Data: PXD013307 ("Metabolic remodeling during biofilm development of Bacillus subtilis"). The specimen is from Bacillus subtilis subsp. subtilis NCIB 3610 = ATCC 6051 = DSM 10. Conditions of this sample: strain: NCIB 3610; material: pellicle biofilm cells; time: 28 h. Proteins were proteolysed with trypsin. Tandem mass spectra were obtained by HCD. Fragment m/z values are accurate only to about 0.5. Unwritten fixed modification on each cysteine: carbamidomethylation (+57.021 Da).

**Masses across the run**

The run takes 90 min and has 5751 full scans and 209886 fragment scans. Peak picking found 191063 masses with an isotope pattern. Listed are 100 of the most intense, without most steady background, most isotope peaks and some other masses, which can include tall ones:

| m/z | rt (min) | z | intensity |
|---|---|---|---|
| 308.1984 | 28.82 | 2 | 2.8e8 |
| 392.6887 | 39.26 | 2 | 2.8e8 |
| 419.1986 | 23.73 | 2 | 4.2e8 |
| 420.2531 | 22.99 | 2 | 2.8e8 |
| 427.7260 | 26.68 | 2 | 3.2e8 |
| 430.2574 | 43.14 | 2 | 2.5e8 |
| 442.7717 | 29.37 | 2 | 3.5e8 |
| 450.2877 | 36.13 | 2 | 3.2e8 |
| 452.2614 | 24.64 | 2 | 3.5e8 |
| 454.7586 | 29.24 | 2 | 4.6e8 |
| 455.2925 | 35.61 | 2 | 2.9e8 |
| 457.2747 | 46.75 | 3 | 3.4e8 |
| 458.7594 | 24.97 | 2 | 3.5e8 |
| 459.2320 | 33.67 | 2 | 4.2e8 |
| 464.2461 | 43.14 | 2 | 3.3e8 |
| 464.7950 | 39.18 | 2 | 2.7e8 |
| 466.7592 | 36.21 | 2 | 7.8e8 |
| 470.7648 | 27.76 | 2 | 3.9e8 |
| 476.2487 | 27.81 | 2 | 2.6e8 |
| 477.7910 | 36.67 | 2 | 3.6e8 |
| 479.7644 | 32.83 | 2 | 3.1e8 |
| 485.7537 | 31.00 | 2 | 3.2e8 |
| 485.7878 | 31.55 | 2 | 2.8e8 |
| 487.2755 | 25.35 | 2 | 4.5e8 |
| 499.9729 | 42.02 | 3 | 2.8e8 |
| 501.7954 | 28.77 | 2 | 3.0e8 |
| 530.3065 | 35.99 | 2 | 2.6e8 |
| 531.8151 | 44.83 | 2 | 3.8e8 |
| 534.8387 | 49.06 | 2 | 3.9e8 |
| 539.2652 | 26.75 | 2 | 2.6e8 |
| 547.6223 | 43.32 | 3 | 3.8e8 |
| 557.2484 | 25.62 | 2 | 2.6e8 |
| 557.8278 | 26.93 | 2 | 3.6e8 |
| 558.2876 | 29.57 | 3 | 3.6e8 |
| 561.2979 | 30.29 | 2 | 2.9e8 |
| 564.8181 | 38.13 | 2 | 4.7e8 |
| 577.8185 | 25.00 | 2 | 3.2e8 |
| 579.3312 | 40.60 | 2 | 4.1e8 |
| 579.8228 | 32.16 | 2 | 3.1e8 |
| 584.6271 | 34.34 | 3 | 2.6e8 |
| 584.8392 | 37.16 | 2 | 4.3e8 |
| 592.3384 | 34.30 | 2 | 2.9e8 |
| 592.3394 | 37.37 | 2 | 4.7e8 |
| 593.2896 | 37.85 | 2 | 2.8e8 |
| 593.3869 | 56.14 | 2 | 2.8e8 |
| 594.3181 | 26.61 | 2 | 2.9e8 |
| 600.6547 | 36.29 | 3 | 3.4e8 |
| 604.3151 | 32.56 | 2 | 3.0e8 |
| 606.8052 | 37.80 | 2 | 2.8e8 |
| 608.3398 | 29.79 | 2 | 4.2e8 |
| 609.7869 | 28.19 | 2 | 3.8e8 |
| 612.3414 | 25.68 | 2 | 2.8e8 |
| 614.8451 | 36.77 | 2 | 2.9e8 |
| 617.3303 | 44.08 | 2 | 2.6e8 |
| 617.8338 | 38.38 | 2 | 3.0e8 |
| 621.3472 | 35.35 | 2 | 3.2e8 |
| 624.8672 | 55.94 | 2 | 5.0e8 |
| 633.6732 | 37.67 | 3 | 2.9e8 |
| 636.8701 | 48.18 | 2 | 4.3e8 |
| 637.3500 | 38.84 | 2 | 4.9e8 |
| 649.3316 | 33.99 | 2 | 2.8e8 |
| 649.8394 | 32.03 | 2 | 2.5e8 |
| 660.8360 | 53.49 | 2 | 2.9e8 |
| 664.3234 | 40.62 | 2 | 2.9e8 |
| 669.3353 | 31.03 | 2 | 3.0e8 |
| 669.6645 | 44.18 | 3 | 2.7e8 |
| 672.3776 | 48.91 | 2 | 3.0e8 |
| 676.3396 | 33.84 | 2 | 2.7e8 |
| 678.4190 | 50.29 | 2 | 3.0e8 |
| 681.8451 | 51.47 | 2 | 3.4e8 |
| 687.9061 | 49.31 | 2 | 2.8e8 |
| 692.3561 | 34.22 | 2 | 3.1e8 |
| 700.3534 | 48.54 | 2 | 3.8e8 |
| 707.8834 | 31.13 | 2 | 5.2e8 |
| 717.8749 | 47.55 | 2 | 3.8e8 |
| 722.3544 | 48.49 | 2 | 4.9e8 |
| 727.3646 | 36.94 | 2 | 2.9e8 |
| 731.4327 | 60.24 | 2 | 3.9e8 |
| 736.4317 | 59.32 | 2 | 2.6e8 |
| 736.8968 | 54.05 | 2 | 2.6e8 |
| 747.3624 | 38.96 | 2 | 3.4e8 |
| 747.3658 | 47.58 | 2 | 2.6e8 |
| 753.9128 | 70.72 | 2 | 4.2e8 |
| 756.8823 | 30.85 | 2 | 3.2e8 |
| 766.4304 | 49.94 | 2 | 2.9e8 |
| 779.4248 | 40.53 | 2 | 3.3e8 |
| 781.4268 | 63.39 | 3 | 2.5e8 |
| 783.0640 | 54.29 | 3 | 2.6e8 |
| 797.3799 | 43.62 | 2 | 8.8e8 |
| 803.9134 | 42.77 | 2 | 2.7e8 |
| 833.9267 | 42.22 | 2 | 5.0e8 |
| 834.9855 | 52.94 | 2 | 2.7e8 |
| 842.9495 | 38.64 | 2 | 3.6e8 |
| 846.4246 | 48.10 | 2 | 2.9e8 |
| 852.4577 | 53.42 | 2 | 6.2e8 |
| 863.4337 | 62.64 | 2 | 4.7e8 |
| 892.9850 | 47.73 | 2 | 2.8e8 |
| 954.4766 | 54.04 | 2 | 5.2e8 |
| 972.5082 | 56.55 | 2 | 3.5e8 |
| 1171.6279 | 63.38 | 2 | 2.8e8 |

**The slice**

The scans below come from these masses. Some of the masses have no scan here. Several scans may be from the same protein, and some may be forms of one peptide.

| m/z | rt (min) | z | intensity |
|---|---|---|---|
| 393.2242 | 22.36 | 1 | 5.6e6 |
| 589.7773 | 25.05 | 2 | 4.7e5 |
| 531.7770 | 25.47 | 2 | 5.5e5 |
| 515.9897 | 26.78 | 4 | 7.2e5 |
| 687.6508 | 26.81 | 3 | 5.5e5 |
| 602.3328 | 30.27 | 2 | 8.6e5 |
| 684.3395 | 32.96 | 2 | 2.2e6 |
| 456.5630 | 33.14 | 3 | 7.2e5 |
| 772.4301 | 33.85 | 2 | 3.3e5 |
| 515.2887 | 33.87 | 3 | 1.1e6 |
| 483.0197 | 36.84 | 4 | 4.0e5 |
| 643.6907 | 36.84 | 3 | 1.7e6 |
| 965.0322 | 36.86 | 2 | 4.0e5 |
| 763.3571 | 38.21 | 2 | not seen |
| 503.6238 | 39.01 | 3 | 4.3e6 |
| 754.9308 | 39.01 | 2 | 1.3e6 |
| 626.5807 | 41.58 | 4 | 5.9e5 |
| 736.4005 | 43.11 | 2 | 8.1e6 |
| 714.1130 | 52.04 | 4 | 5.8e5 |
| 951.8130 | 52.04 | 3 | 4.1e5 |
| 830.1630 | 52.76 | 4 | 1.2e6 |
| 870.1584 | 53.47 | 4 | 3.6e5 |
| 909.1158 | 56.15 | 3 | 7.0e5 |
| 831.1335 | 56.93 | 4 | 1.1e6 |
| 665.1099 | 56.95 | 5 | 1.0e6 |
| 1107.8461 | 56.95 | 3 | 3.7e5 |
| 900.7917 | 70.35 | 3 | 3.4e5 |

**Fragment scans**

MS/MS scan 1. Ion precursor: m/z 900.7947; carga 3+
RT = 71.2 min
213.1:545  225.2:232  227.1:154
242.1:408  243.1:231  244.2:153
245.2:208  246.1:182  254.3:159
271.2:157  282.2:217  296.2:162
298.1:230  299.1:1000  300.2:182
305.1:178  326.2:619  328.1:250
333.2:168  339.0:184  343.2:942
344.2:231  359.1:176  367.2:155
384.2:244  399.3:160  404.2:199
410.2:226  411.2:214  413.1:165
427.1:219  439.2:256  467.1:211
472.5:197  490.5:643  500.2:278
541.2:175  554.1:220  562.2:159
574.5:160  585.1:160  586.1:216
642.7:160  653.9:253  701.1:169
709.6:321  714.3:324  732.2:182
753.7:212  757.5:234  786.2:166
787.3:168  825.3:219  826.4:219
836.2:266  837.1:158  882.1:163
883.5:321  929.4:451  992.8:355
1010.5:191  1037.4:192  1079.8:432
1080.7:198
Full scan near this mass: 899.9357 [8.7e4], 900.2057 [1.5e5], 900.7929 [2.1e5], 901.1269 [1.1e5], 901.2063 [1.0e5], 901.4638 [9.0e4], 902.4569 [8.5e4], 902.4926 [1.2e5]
Assigned peaks: none
ID: unknown

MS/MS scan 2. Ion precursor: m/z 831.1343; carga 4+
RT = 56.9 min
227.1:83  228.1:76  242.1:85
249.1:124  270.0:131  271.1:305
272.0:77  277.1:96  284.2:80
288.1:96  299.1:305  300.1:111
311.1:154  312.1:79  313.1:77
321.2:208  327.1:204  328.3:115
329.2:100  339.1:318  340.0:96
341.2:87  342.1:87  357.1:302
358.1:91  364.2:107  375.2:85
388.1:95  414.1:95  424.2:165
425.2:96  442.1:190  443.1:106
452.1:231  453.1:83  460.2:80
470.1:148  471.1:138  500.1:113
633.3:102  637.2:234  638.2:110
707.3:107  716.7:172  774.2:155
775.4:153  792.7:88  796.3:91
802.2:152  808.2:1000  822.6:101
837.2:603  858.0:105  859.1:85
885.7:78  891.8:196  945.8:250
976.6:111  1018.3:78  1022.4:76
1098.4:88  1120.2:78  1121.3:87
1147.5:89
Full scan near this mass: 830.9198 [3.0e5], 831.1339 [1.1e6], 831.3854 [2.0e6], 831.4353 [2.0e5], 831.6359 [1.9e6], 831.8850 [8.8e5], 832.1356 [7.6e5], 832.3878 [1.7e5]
Assigned peaks: [(271.1, "y2 +HD"), (500.1, "y4 +TQ"), (637.2, "y5 +H"), (774.2, "y6 +H"), (1018.3, "y8 +MI"), (858.0, "y14 2+"), (1098.4, "y18 2+"), (808.2, "y20 3+ +PE"), (837.2, "y21 3+ +S"), (288.1, "b3 +EGT"), (375.2, "b4 +S"), (270.0, "b3-H2O"), (357.1, "b4-H2O"), (470.1, "b5-H2O"), (796.3, "b7-H2O"), (460.2, "a5"), (358.1, "b4-H2O isotope"), (638.2, "y5 isotope")]
ID: EGTSIYYSPEDEHVLDVLQQMIHHTQHD
Reliability: 99%
Protein: HTH-type transcriptional repressor CzrA (czrA, O31844)

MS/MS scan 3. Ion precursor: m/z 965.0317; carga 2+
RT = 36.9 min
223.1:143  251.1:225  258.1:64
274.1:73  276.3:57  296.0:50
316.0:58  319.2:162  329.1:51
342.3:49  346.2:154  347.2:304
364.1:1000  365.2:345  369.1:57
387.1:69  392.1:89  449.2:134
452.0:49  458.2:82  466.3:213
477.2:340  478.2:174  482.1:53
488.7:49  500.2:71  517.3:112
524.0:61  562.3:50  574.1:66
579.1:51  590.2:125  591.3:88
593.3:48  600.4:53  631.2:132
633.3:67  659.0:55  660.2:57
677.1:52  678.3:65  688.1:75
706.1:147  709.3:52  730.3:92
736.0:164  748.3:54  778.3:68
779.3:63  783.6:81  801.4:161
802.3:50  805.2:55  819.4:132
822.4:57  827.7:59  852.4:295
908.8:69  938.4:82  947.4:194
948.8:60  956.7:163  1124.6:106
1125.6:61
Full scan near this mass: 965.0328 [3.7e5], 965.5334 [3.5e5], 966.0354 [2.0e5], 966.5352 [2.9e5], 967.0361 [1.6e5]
Assigned peaks: [(347.2, "y3 +AEK"), (517.3, "y5 +GI"), (631.2, "y6 +N"), (730.3, "y7 +V"), (801.4, "y8 +A"), (938.4, "y9 +H"), (1124.6, "y11 +GE"), (783.6, "y15 2+"), (364.1, "b3 +ILH"), (477.2, "b4 +L"), (590.2, "b5 +L"), (258.1, "y2-H2O"), (329.1, "y3-H2O"), (500.2, "y5-NH3"), (346.2, "b3-H2O"), (449.2, "a4"), (562.3, "a5"), (365.2, "b3 isotope"), (802.3, "y8 isotope"), (1125.6, "y11 isotope")]
ID: ILHLLSQGEHAVNGIAEK
Reliability: 99%
Protein: HTH-type transcriptional repressor CzrA (czrA, O31844)

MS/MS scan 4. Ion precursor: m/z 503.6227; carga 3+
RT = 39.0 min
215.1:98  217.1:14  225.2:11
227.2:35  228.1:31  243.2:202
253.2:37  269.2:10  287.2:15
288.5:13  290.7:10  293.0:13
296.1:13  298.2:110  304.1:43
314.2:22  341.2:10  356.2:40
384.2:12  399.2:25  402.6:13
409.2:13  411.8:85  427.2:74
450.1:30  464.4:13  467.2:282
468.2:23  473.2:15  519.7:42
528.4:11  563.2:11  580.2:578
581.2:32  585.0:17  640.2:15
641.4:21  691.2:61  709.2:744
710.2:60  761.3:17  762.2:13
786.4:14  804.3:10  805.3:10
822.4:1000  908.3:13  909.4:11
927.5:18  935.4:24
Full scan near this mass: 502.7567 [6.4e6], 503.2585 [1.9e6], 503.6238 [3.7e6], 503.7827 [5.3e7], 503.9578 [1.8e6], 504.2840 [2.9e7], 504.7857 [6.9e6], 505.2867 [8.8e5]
Assigned peaks: [(641.4, "y11 2+"), (399.2, "y3-NH3"), (411.8, "y7-H2O 2+")]
ID: LNLLQSTVSHQLR
Reliability: 99%
Protein: HTH-type transcriptional repressor CzrA (czrA, O31844)

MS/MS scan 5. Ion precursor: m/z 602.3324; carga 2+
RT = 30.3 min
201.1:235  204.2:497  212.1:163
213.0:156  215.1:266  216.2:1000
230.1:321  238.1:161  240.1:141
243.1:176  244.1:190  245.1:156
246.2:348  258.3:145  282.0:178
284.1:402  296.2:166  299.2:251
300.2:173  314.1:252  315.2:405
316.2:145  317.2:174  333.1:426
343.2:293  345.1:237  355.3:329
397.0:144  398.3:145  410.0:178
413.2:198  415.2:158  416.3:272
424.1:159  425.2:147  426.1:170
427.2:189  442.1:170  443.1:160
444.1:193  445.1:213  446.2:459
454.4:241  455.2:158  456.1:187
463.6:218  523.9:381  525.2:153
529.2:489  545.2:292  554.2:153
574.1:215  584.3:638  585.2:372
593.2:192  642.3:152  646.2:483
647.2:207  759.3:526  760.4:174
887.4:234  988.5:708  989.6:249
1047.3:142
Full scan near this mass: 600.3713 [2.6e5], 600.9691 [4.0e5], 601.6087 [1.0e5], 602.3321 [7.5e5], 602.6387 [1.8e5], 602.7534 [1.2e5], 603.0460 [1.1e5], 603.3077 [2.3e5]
Assigned peaks: [(204.2, "y2 +GK"), (333.1, "y3 +E"), (446.2, "y4 +I"), (545.2, "y5 +V"), (646.2, "y6 +T"), (759.3, "y7 +L"), (887.4, "y8 +Q"), (988.5, "y9 +T"), (216.2, "b2 +SQ"), (317.2, "b3 +T"), (445.1, "b4 +Q"), (427.2, "b4-H2O"), (642.3, "b6-NH3"), (593.2, "precursor-H2O 2+"), (647.2, "y6 isotope"), (760.4, "y7 isotope"), (989.6, "y9 isotope")]
ID: SQTQLTVIEGK
Reliability: 99%
Protein: Uncharacterized protein YqhP (yqhP, P54514)

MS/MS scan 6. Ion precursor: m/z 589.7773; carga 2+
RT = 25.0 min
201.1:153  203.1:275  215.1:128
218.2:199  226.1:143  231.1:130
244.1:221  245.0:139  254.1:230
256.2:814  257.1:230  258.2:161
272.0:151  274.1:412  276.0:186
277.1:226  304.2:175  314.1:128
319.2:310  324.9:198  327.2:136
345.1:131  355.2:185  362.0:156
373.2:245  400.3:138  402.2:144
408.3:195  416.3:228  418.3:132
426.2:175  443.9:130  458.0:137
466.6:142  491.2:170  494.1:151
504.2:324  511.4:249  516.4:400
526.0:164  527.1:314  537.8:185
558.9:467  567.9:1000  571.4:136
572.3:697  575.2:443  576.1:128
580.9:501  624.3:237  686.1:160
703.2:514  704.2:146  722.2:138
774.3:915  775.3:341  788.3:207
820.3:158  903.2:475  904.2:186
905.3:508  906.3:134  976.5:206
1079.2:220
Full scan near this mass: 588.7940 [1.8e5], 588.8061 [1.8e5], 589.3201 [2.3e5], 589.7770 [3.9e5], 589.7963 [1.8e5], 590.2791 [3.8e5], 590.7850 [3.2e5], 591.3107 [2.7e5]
Assigned peaks: [(304.2, "y2 +ER"), (504.2, "y4 +SL"), (575.2, "y5 +A"), (703.2, "y6 +Q"), (774.3, "y7 +A"), (905.3, "y8 +M"), (976.5, "y9 +A"), (203.1, "b2 +DS"), (274.1, "b3 +A"), (458.0, "b5-H2O"), (580.9, "precursor-H2O 2+"), (576.1, "y5 isotope"), (704.2, "y6 isotope"), (775.3, "y7 isotope"), (906.3, "y8 isotope")]
ID: DSAMAQASLER
Reliability: 99%
Protein: Histidinol-phosphatase (hisK, O34411)

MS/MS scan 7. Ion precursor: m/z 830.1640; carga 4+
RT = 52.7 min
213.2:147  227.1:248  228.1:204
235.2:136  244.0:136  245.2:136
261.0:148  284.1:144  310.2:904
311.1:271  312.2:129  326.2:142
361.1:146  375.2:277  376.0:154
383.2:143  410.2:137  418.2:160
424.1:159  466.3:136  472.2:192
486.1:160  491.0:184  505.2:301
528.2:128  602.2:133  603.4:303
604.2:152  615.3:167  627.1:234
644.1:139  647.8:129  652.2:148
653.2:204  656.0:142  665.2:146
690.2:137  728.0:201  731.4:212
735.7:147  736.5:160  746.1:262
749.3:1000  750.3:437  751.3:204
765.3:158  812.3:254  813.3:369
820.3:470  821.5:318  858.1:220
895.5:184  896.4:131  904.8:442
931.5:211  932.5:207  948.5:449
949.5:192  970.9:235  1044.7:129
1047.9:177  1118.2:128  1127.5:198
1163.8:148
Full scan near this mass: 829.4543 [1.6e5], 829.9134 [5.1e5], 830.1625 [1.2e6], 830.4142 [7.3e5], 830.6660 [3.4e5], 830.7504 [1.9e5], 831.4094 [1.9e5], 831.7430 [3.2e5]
Assigned peaks: none
ID: none found

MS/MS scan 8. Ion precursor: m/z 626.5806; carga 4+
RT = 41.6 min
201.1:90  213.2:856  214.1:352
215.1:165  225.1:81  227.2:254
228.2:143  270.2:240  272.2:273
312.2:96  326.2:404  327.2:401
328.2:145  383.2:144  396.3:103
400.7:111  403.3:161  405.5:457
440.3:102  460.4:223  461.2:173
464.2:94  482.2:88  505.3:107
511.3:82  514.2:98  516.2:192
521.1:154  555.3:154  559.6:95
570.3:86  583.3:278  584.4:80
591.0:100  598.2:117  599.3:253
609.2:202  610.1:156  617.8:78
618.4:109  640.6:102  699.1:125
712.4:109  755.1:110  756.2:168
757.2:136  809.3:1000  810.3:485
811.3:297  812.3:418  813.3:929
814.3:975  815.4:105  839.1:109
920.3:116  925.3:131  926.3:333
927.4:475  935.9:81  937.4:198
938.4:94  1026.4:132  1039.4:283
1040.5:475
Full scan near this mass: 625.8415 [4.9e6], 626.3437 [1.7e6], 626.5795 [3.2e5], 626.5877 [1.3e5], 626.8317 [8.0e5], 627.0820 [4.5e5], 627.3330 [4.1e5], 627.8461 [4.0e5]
Assigned peaks: [(312.2, "y2 +HR"), (383.2, "y3 +A"), (482.2, "y4 +V"), (583.3, "y5 +T"), (712.4, "y6 +E"), (809.3, "y7 +P"), (405.5, "y7 2+"), (937.4, "y8 +Q"), (270.2, "b3 +AVV"), (516.2, "b5 +VM[+15.9949]"), (699.1, "b13 2+"), (464.2, "y4-H2O"), (839.1, "b16-H2O 2+"), (584.4, "y5 isotope"), (810.3, "y7 isotope"), (938.4, "y8 isotope")]
ID: AVVVM[+15.9949]DSDHIILSAVQPETVAHR
Reliability: 99%
Protein: Extracellular matrix regulatory protein A (remA, Q7WY72)

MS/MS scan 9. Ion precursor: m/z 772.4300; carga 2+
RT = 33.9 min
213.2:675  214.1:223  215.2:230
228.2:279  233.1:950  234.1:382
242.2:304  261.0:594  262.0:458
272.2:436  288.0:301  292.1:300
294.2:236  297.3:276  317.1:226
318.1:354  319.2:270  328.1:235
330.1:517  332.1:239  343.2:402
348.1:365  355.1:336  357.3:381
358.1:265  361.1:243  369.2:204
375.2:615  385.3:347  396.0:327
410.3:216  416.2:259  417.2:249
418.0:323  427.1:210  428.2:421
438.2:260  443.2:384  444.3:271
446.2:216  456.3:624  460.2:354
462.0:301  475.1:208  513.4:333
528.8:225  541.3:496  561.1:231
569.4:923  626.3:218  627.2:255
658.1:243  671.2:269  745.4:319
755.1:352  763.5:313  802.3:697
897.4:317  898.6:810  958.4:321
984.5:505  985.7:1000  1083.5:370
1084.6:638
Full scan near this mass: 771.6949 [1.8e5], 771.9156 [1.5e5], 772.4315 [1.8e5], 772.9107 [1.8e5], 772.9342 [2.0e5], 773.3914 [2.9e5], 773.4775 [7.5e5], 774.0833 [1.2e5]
Assigned peaks: [(416.2, "y3 +IKR"), (513.4, "y4 +P"), (671.2, "y6 +SA"), (897.4, "y8 +PE"), (984.5, "y9 +S"), (1083.5, "y10 +V"), (261.0, "b2 +M[+15.9949]I"), (348.1, "b3 +S"), (330.1, "b3-H2O"), (443.2, "b4-H2O"), (233.1, "a2"), (763.5, "precursor-H2O 2+")]
ID: M[+15.9949]ISIVSPESAPIKR
Reliability: 99%
Protein: Extracellular matrix regulatory protein A (remA, Q7WY72)

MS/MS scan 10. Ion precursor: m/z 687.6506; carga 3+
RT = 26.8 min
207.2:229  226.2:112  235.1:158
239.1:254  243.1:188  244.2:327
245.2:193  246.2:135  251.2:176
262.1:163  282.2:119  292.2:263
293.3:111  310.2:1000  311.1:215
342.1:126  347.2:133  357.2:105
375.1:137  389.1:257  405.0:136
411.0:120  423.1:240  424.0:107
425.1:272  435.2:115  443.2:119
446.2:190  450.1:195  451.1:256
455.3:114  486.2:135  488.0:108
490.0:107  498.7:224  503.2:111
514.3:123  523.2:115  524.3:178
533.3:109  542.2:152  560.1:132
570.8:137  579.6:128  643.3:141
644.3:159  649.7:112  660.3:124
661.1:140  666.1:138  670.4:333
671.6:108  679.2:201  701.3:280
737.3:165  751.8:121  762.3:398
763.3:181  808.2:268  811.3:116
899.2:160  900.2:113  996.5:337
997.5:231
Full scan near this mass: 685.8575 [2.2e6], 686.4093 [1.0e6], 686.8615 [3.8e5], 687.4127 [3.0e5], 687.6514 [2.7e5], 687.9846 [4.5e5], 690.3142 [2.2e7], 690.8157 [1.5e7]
Assigned peaks: [(389.1, "y3 +TLR"), (762.3, "y7"), (899.2, "y8 +H"), (996.5, "y9 +P"), (498.7, "y9 2+"), (310.2, "b3 +DGH"), (423.1, "b4 +I"), (560.1, "b5 +H"), (661.1, "b6 +T"), (533.3, "b9 2+ +PFC"), (486.2, "y4-H2O"), (542.2, "b5-H2O"), (282.2, "a3"), (763.3, "y7 isotope"), (900.2, "y8 isotope"), (997.5, "y9 isotope")]
ID: DGHIHTPFCPHGSNDTLR
Reliability: 99%
Protein: Histidinol-phosphatase (hisK, O34411)

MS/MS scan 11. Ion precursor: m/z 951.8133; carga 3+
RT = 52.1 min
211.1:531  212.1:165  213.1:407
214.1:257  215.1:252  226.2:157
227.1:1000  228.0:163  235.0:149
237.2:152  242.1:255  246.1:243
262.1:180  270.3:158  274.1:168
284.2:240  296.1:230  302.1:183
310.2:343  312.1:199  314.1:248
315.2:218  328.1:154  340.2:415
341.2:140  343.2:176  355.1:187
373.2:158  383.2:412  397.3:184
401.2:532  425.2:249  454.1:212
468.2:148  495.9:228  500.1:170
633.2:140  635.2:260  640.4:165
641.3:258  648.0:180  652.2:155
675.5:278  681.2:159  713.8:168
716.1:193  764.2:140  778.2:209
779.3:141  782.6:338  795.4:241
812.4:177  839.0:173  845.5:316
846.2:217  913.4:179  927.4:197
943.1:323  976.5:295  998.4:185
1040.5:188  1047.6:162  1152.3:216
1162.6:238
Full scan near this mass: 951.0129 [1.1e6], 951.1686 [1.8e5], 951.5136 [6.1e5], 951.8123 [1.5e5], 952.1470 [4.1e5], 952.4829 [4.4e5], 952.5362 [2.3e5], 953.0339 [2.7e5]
Assigned peaks: [(635.2, "y5"), (383.2, "y6 2+ +E"), (927.4, "y7 +Y"), (998.4, "y8 +A"), (913.4, "y16 2+"), (633.2, "y17 3+ +A"), (1152.3, "y21 2+"), (242.1, "b2 +KI"), (227.1, "b4 2+ +PL"), (764.2, "y6 or b22 3+")]
ID: KIPLVFGSDAHQAGDVGYAYEAFLER
Reliability: 90%
Protein: Histidinol-phosphatase (hisK, O34411)

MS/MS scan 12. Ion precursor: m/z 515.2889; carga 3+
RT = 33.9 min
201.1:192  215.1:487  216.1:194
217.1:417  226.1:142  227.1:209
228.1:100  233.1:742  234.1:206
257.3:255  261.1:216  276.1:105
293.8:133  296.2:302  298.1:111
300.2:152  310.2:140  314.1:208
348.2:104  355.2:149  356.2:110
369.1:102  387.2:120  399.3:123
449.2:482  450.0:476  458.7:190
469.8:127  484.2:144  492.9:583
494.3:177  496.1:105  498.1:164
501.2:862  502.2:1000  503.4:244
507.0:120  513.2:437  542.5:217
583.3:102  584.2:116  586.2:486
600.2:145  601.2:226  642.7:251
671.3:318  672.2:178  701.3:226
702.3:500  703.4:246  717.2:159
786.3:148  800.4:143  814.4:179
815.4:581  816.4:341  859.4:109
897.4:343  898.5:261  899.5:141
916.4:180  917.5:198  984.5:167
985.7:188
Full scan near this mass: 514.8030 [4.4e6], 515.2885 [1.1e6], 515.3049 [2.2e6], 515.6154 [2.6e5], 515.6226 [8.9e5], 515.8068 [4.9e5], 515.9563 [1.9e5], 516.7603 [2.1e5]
Same neutral mass as scan 9, in a different charge state and at about the same time. Shared peaks include scan 9's b2, b3, y4, y6, y8 and y9.
Assigned peaks: [(513.2, "y4"), (257.3, "y4 2+"), (584.2, "y5 +A"), (671.3, "y6 +S"), (800.4, "y7 +E"), (897.4, "y8 +P"), (449.2, "y8 2+"), (984.5, "y9 +S"), (492.9, "y9 2+"), (542.5, "y10 2+ +V"), (642.7, "y12 2+ +SI"), (261.1, "b2 +M[+15.9949]I"), (348.2, "b3 +S"), (233.1, "a2"), (672.2, "y6 isotope")]
ID: M[+15.9949]ISIVSPESAPIKR
Reliability: 99%
Protein: Extracellular matrix regulatory protein A (remA, Q7WY72)

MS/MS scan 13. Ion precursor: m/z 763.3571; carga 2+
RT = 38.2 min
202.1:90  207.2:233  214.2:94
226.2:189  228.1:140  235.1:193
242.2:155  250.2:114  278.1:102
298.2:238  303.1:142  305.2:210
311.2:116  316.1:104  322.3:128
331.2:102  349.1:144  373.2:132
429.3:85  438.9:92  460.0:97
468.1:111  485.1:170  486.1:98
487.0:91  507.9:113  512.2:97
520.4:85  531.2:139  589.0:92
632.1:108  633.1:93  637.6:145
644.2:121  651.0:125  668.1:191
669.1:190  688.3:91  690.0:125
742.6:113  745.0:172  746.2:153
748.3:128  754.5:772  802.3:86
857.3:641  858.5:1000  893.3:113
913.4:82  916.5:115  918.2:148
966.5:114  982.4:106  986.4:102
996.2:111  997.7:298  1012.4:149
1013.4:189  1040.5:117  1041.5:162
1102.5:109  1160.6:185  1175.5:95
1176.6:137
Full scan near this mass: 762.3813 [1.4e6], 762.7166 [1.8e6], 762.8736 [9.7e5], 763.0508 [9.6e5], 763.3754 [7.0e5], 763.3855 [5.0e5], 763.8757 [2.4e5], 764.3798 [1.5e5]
Assigned peaks: none
ID: not identified

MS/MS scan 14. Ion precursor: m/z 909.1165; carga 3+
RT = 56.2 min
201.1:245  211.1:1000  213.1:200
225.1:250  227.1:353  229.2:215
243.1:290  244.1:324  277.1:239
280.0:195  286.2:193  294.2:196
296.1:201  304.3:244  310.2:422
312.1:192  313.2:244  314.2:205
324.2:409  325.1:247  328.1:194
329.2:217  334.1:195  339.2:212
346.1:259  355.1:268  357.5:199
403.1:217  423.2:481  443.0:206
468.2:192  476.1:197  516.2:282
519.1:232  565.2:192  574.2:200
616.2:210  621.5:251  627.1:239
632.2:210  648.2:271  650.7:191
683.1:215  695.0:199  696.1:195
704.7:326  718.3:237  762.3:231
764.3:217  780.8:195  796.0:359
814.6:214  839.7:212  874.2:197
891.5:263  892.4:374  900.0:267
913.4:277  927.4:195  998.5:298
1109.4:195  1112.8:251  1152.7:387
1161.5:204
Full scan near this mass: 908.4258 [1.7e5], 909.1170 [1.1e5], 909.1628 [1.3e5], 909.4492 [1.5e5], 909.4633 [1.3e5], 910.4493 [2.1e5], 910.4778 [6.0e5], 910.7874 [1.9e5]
Relative to scan 11, this peptide measures about 128.09 Da lighter. Recurring here: that scan's y7, y8 and y16 2+.
Assigned peaks: [(304.3, "y2 +ER"), (764.3, "y6"), (927.4, "y7 +Y"), (998.5, "y8 +A"), (1161.5, "y9 +Y"), (780.8, "y14 2+"), (913.4, "y16 2+ +HQ"), (211.1, "b2 +IP"), (324.2, "b3 +L"), (423.2, "b4 +V"), (704.7, "b14 2+"), (900.0, "b18 2+")]
ID: IPLVFGSDAHQAGDVGYAYEAFLER
Reliability: 99%
Protein: Histidinol-phosphatase (hisK, O34411)

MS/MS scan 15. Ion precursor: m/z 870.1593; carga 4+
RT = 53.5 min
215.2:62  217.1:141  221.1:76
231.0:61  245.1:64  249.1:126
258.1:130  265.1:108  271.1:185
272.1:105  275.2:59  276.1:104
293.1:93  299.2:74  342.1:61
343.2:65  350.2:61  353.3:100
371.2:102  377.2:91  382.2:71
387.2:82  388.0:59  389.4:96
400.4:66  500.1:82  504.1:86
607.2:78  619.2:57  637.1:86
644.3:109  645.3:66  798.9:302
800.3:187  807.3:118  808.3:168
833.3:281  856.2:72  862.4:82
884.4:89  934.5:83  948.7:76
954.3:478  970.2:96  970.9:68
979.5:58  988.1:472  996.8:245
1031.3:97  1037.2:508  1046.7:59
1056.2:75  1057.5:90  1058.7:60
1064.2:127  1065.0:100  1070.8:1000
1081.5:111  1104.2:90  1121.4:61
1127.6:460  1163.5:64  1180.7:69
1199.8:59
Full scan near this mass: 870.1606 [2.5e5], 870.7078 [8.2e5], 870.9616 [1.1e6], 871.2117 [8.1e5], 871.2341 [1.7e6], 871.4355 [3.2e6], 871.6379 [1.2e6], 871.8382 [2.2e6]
Against scan 2, the neutral mass is about 156.10 Da heavier. Recurring here: that scan's y2, y4 and y5.
Assigned peaks: [(271.1, "y2 +HD"), (500.1, "y4 +TQ"), (637.1, "y5 +H"), (343.2, "b3 +REG"), (644.3, "b6 +TSI"), (807.3, "b7 +Y"), (1057.5, "b9 +YS"), (833.3, "b14 2+"), (996.8, "b17 2+ +VLD"), (382.2, "y3-NH3"), (619.2, "y5-H2O"), (1037.2, "b18-H2O 2+"), (258.1, "a2")]
ID: REGTSIYYSPEDEHVLDVLQQMIHHTQHD
Reliability: 90%
Protein: HTH-type transcriptional repressor CzrA (czrA, O31844)

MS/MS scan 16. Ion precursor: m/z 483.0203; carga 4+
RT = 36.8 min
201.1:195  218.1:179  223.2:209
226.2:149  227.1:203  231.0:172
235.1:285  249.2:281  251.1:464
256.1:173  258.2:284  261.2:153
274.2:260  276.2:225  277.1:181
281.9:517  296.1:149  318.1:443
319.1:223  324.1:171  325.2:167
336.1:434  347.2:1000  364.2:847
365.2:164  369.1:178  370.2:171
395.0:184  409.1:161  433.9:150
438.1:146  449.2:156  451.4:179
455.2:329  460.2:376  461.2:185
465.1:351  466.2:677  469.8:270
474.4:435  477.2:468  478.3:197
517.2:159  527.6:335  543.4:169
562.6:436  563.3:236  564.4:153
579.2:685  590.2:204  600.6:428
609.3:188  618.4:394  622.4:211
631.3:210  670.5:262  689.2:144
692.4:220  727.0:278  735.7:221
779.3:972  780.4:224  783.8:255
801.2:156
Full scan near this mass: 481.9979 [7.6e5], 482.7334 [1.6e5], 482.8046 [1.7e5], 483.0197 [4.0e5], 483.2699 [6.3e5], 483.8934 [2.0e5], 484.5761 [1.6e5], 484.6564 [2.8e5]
The same neutral mass as scan 3, at another charge and at about the same time. The peaks in common include that scan's b3, b4, b5, y3, y5 and y6.
Assigned peaks: [(276.2, "y2 +EK"), (347.2, "y3 +A"), (460.2, "y4 +I"), (517.2, "y5 +G"), (631.3, "y6 +N"), (469.8, "y9 2+ +HAV"), (670.5, "y13 2+"), (227.1, "b2 +IL"), (364.2, "b3 +H"), (477.2, "b4 +L"), (590.2, "b5 +L"), (600.6, "b11 2+"), (336.1, "a3"), (365.2, "b3 isotope"), (478.3, "b4 isotope")]
ID: ILHLLSQGEHAVNGIAEK
Reliability: 99%
Protein: HTH-type transcriptional repressor CzrA (czrA, O31844)

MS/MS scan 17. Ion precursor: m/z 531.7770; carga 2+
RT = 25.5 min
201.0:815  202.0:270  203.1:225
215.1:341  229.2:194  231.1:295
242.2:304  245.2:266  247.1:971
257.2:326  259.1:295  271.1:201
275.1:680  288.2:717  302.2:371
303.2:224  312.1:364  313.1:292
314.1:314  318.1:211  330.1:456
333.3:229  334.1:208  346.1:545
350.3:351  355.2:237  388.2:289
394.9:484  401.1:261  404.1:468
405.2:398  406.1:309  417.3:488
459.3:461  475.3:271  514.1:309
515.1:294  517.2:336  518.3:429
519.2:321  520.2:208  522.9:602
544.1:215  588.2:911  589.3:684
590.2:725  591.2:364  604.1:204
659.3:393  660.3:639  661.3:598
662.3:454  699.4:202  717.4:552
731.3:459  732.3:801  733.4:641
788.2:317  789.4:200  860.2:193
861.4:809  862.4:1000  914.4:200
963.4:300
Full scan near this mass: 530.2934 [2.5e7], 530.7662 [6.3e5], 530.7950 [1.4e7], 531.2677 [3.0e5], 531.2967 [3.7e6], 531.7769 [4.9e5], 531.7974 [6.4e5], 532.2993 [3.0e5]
Assigned peaks: [(388.2, "y3 +LKK"), (459.3, "y4 +A"), (588.2, "y5 +E"), (717.4, "y6 +E"), (394.9, "y7 2+ +A"), (346.1, "b3 +[-17.0265]-QYA"), (475.3, "b4 +E"), (604.1, "b5 +E"), (257.2, "y2-H2O"), (699.4, "y6-H2O"), (247.1, "a2"), (318.1, "a3"), (275.1, "b2 or y2"), (788.2, "b7 or y7"), (522.9, "precursor-H2O 2+")]
ID: [-17.0265]-QYAEEALKK
Reliability: 99%
Protein: Histidinol-phosphatase (hisK, O34411)

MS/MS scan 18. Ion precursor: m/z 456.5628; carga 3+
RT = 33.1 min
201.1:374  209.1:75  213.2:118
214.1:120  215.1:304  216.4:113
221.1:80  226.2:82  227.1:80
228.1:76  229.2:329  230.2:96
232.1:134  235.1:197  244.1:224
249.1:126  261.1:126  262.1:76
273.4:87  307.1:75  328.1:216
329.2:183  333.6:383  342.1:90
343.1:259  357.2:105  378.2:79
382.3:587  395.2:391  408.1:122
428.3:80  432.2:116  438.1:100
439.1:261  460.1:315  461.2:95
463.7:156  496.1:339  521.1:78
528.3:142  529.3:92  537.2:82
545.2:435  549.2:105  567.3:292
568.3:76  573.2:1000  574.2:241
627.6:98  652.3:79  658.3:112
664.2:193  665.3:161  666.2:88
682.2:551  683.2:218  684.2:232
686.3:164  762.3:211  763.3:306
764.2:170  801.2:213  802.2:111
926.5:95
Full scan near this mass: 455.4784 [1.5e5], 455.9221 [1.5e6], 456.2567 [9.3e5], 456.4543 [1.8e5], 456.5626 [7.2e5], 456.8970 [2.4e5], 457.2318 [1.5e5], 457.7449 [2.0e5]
Assigned peaks: [(232.1, "y2 +GR"), (395.2, "y3 +Y"), (496.1, "y4 +T"), (567.3, "y5 +A"), (682.2, "y6 +D"), (342.1, "y6 2+"), (460.1, "b4"), (573.2, "b5 +L"), (686.3, "b6 +I"), (801.2, "b7 +D"), (214.1, "y2-H2O"), (378.2, "y3-NH3"), (244.1, "a2"), (545.2, "a5"), (549.2, "y5-H2O or y10 2+"), (461.2, "b4 isotope"), (568.3, "y5 isotope"), (574.2, "b5 isotope"), (683.2, "y6 isotope"), (802.2, "b7 isotope")]
ID: DRGMLIDATYGR
Reliability: 99%
Protein: Extracellular matrix regulatory protein A (remA, Q7WY72)

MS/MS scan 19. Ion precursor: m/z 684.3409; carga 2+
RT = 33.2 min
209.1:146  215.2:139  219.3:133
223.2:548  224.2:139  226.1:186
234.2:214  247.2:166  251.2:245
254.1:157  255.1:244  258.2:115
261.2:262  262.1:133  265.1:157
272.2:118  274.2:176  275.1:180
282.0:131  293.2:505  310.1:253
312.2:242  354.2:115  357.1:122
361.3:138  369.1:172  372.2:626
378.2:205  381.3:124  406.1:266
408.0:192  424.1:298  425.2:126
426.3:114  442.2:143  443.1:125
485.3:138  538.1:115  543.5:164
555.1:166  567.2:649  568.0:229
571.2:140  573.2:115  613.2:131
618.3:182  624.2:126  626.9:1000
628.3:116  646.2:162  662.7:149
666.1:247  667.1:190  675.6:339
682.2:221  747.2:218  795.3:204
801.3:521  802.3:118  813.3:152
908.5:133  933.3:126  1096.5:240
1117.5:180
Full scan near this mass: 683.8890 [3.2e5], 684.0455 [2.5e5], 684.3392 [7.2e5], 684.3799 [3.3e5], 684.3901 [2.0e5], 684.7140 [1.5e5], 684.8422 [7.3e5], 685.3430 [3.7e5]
Same neutral mass as scan 18, at another charge and at about the same time. Recurring here: scan 18's b5, b7, y5 and y6.
Assigned peaks: [(567.2, "y5"), (682.2, "y6 +D"), (795.3, "y7 +I"), (908.5, "y8 +L"), (1096.5, "y10 +GM"), (626.9, "y11 2+ +R"), (272.2, "b2 +DR"), (573.2, "b5 +GML"), (801.3, "b7 +ID"), (254.1, "b2-H2O"), (255.1, "b2-NH3"), (442.2, "b4-H2O"), (555.1, "b5-H2O"), (675.6, "precursor-H2O 2+"), (568.0, "y5 isotope"), (802.3, "b7 isotope")]
ID: DRGMLIDATYGR
Reliability: 99%
Protein: Extracellular matrix regulatory protein A (remA, Q7WY72)

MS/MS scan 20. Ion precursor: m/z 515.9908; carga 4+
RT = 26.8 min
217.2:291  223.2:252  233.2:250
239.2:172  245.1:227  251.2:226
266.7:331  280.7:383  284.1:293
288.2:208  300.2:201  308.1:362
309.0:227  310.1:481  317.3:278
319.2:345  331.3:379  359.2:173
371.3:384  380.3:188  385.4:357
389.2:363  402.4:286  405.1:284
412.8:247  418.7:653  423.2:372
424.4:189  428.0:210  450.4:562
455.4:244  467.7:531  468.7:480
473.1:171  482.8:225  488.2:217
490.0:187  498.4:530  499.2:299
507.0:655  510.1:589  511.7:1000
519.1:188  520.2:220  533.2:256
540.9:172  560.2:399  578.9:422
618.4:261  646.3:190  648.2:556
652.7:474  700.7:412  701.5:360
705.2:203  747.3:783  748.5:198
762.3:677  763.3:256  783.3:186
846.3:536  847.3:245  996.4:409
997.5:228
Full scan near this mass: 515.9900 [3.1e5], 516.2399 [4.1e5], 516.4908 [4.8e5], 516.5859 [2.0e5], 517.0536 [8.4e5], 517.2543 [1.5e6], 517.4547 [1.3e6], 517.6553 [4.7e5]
Same neutral mass as scan 10, at another charge and at about the same time. Recurring here: that scan's b3, b4, b5, b9 2+, y3, y7 and y9.
Assigned peaks: [(288.2, "y2 +LR"), (389.2, "y3 +T"), (618.4, "y5 +ND"), (705.2, "y6 +S"), (762.3, "y7 +G"), (450.4, "y8 2+ +H"), (996.4, "y9 +P"), (578.9, "y10 2+ +C"), (652.7, "y11 2+ +F"), (700.7, "y12 2+ +P"), (467.7, "y12 3+"), (310.1, "b3 +DGH"), (423.2, "b4 +I"), (560.2, "b5 +H"), (280.7, "b5 2+"), (331.3, "b6 2+ +T"), (533.2, "b9 2+ +PFC"), (405.1, "b4-H2O"), (511.7, "precursor-H2O 4+"), (763.3, "y7 isotope"), (997.5, "y9 isotope")]
ID: DGHIHTPFCPHGSNDTLR
Reliability: 99%
Protein: Histidinol-phosphatase (hisK, O34411)

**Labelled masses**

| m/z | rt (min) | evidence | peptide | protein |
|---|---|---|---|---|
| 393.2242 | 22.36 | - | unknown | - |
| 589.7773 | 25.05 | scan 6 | DSAMAQASLER | hisK |
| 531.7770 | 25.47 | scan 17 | [-17.0265]-QYAEEALKK | hisK |
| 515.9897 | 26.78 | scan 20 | DGHIHTPFCPHGSNDTLR | hisK |
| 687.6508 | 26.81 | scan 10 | DGHIHTPFCPHGSNDTLR | hisK |
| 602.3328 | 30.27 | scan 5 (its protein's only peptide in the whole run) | SQTQLTVIEGK | yqhP (rests on one peptide) |
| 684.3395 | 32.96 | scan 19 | DRGMLIDATYGR | remA |
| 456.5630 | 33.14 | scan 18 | DRGMLIDATYGR | remA |
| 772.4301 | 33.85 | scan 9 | M[+15.9949]ISIVSPESAPIKR | remA |
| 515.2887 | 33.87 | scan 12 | M[+15.9949]ISIVSPESAPIKR | remA |
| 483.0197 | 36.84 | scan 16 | ILHLLSQGEHAVNGIAEK | czrA |
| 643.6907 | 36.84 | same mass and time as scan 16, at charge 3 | ILHLLSQGEHAVNGIAEK | czrA |
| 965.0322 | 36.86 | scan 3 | ILHLLSQGEHAVNGIAEK | czrA |
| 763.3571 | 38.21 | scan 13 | unknown | - |
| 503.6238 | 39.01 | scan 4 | LNLLQSTVSHQLR | czrA |
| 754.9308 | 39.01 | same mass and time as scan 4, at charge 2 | LNLLQSTVSHQLR | czrA |
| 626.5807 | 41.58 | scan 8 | AVVVM[+15.9949]DSDHIILSAVQPETVAHR | remA |
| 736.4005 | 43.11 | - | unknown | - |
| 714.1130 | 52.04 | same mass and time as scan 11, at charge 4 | KIPLVFGSDAHQAGDVGYAYEAFLER | hisK |
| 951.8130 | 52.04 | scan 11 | KIPLVFGSDAHQAGDVGYAYEAFLER | hisK |
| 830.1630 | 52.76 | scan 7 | unknown | - |
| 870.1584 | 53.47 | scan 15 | REGTSIYYSPEDEHVLDVLQQMIHHTQHD | czrA |
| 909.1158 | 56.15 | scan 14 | IPLVFGSDAHQAGDVGYAYEAFLER | hisK |
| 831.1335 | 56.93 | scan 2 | EGTSIYYSPEDEHVLDVLQQMIHHTQHD | czrA |
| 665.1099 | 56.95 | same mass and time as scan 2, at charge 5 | EGTSIYYSPEDEHVLDVLQQMIHHTQHD | czrA |
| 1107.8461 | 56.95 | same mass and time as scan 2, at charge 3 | EGTSIYYSPEDEHVLDVLQQMIHHTQHD | czrA |
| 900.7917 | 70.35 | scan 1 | unknown | - |

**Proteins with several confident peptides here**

- Scans 2, 3, 4, 15 and 16: 4 peptides of HTH-type transcriptional repressor CzrA (czrA, O31844). These scans cover residues 37-67 and 79-107 of its 107 residues.
- Scans 6, 10, 11, 14, 17 and 20: 5 peptides of Histidinol-phosphatase (hisK, O34411). These scans cover residues 5-31, 56-66 and 242-267 of its 268 residues.
- Scans 8, 9, 12, 18 and 19: 3 peptides of Extracellular matrix regulatory protein A (remA, Q7WY72). These scans cover residues 19-32, 39-50 and 54-76 of its 89 residues.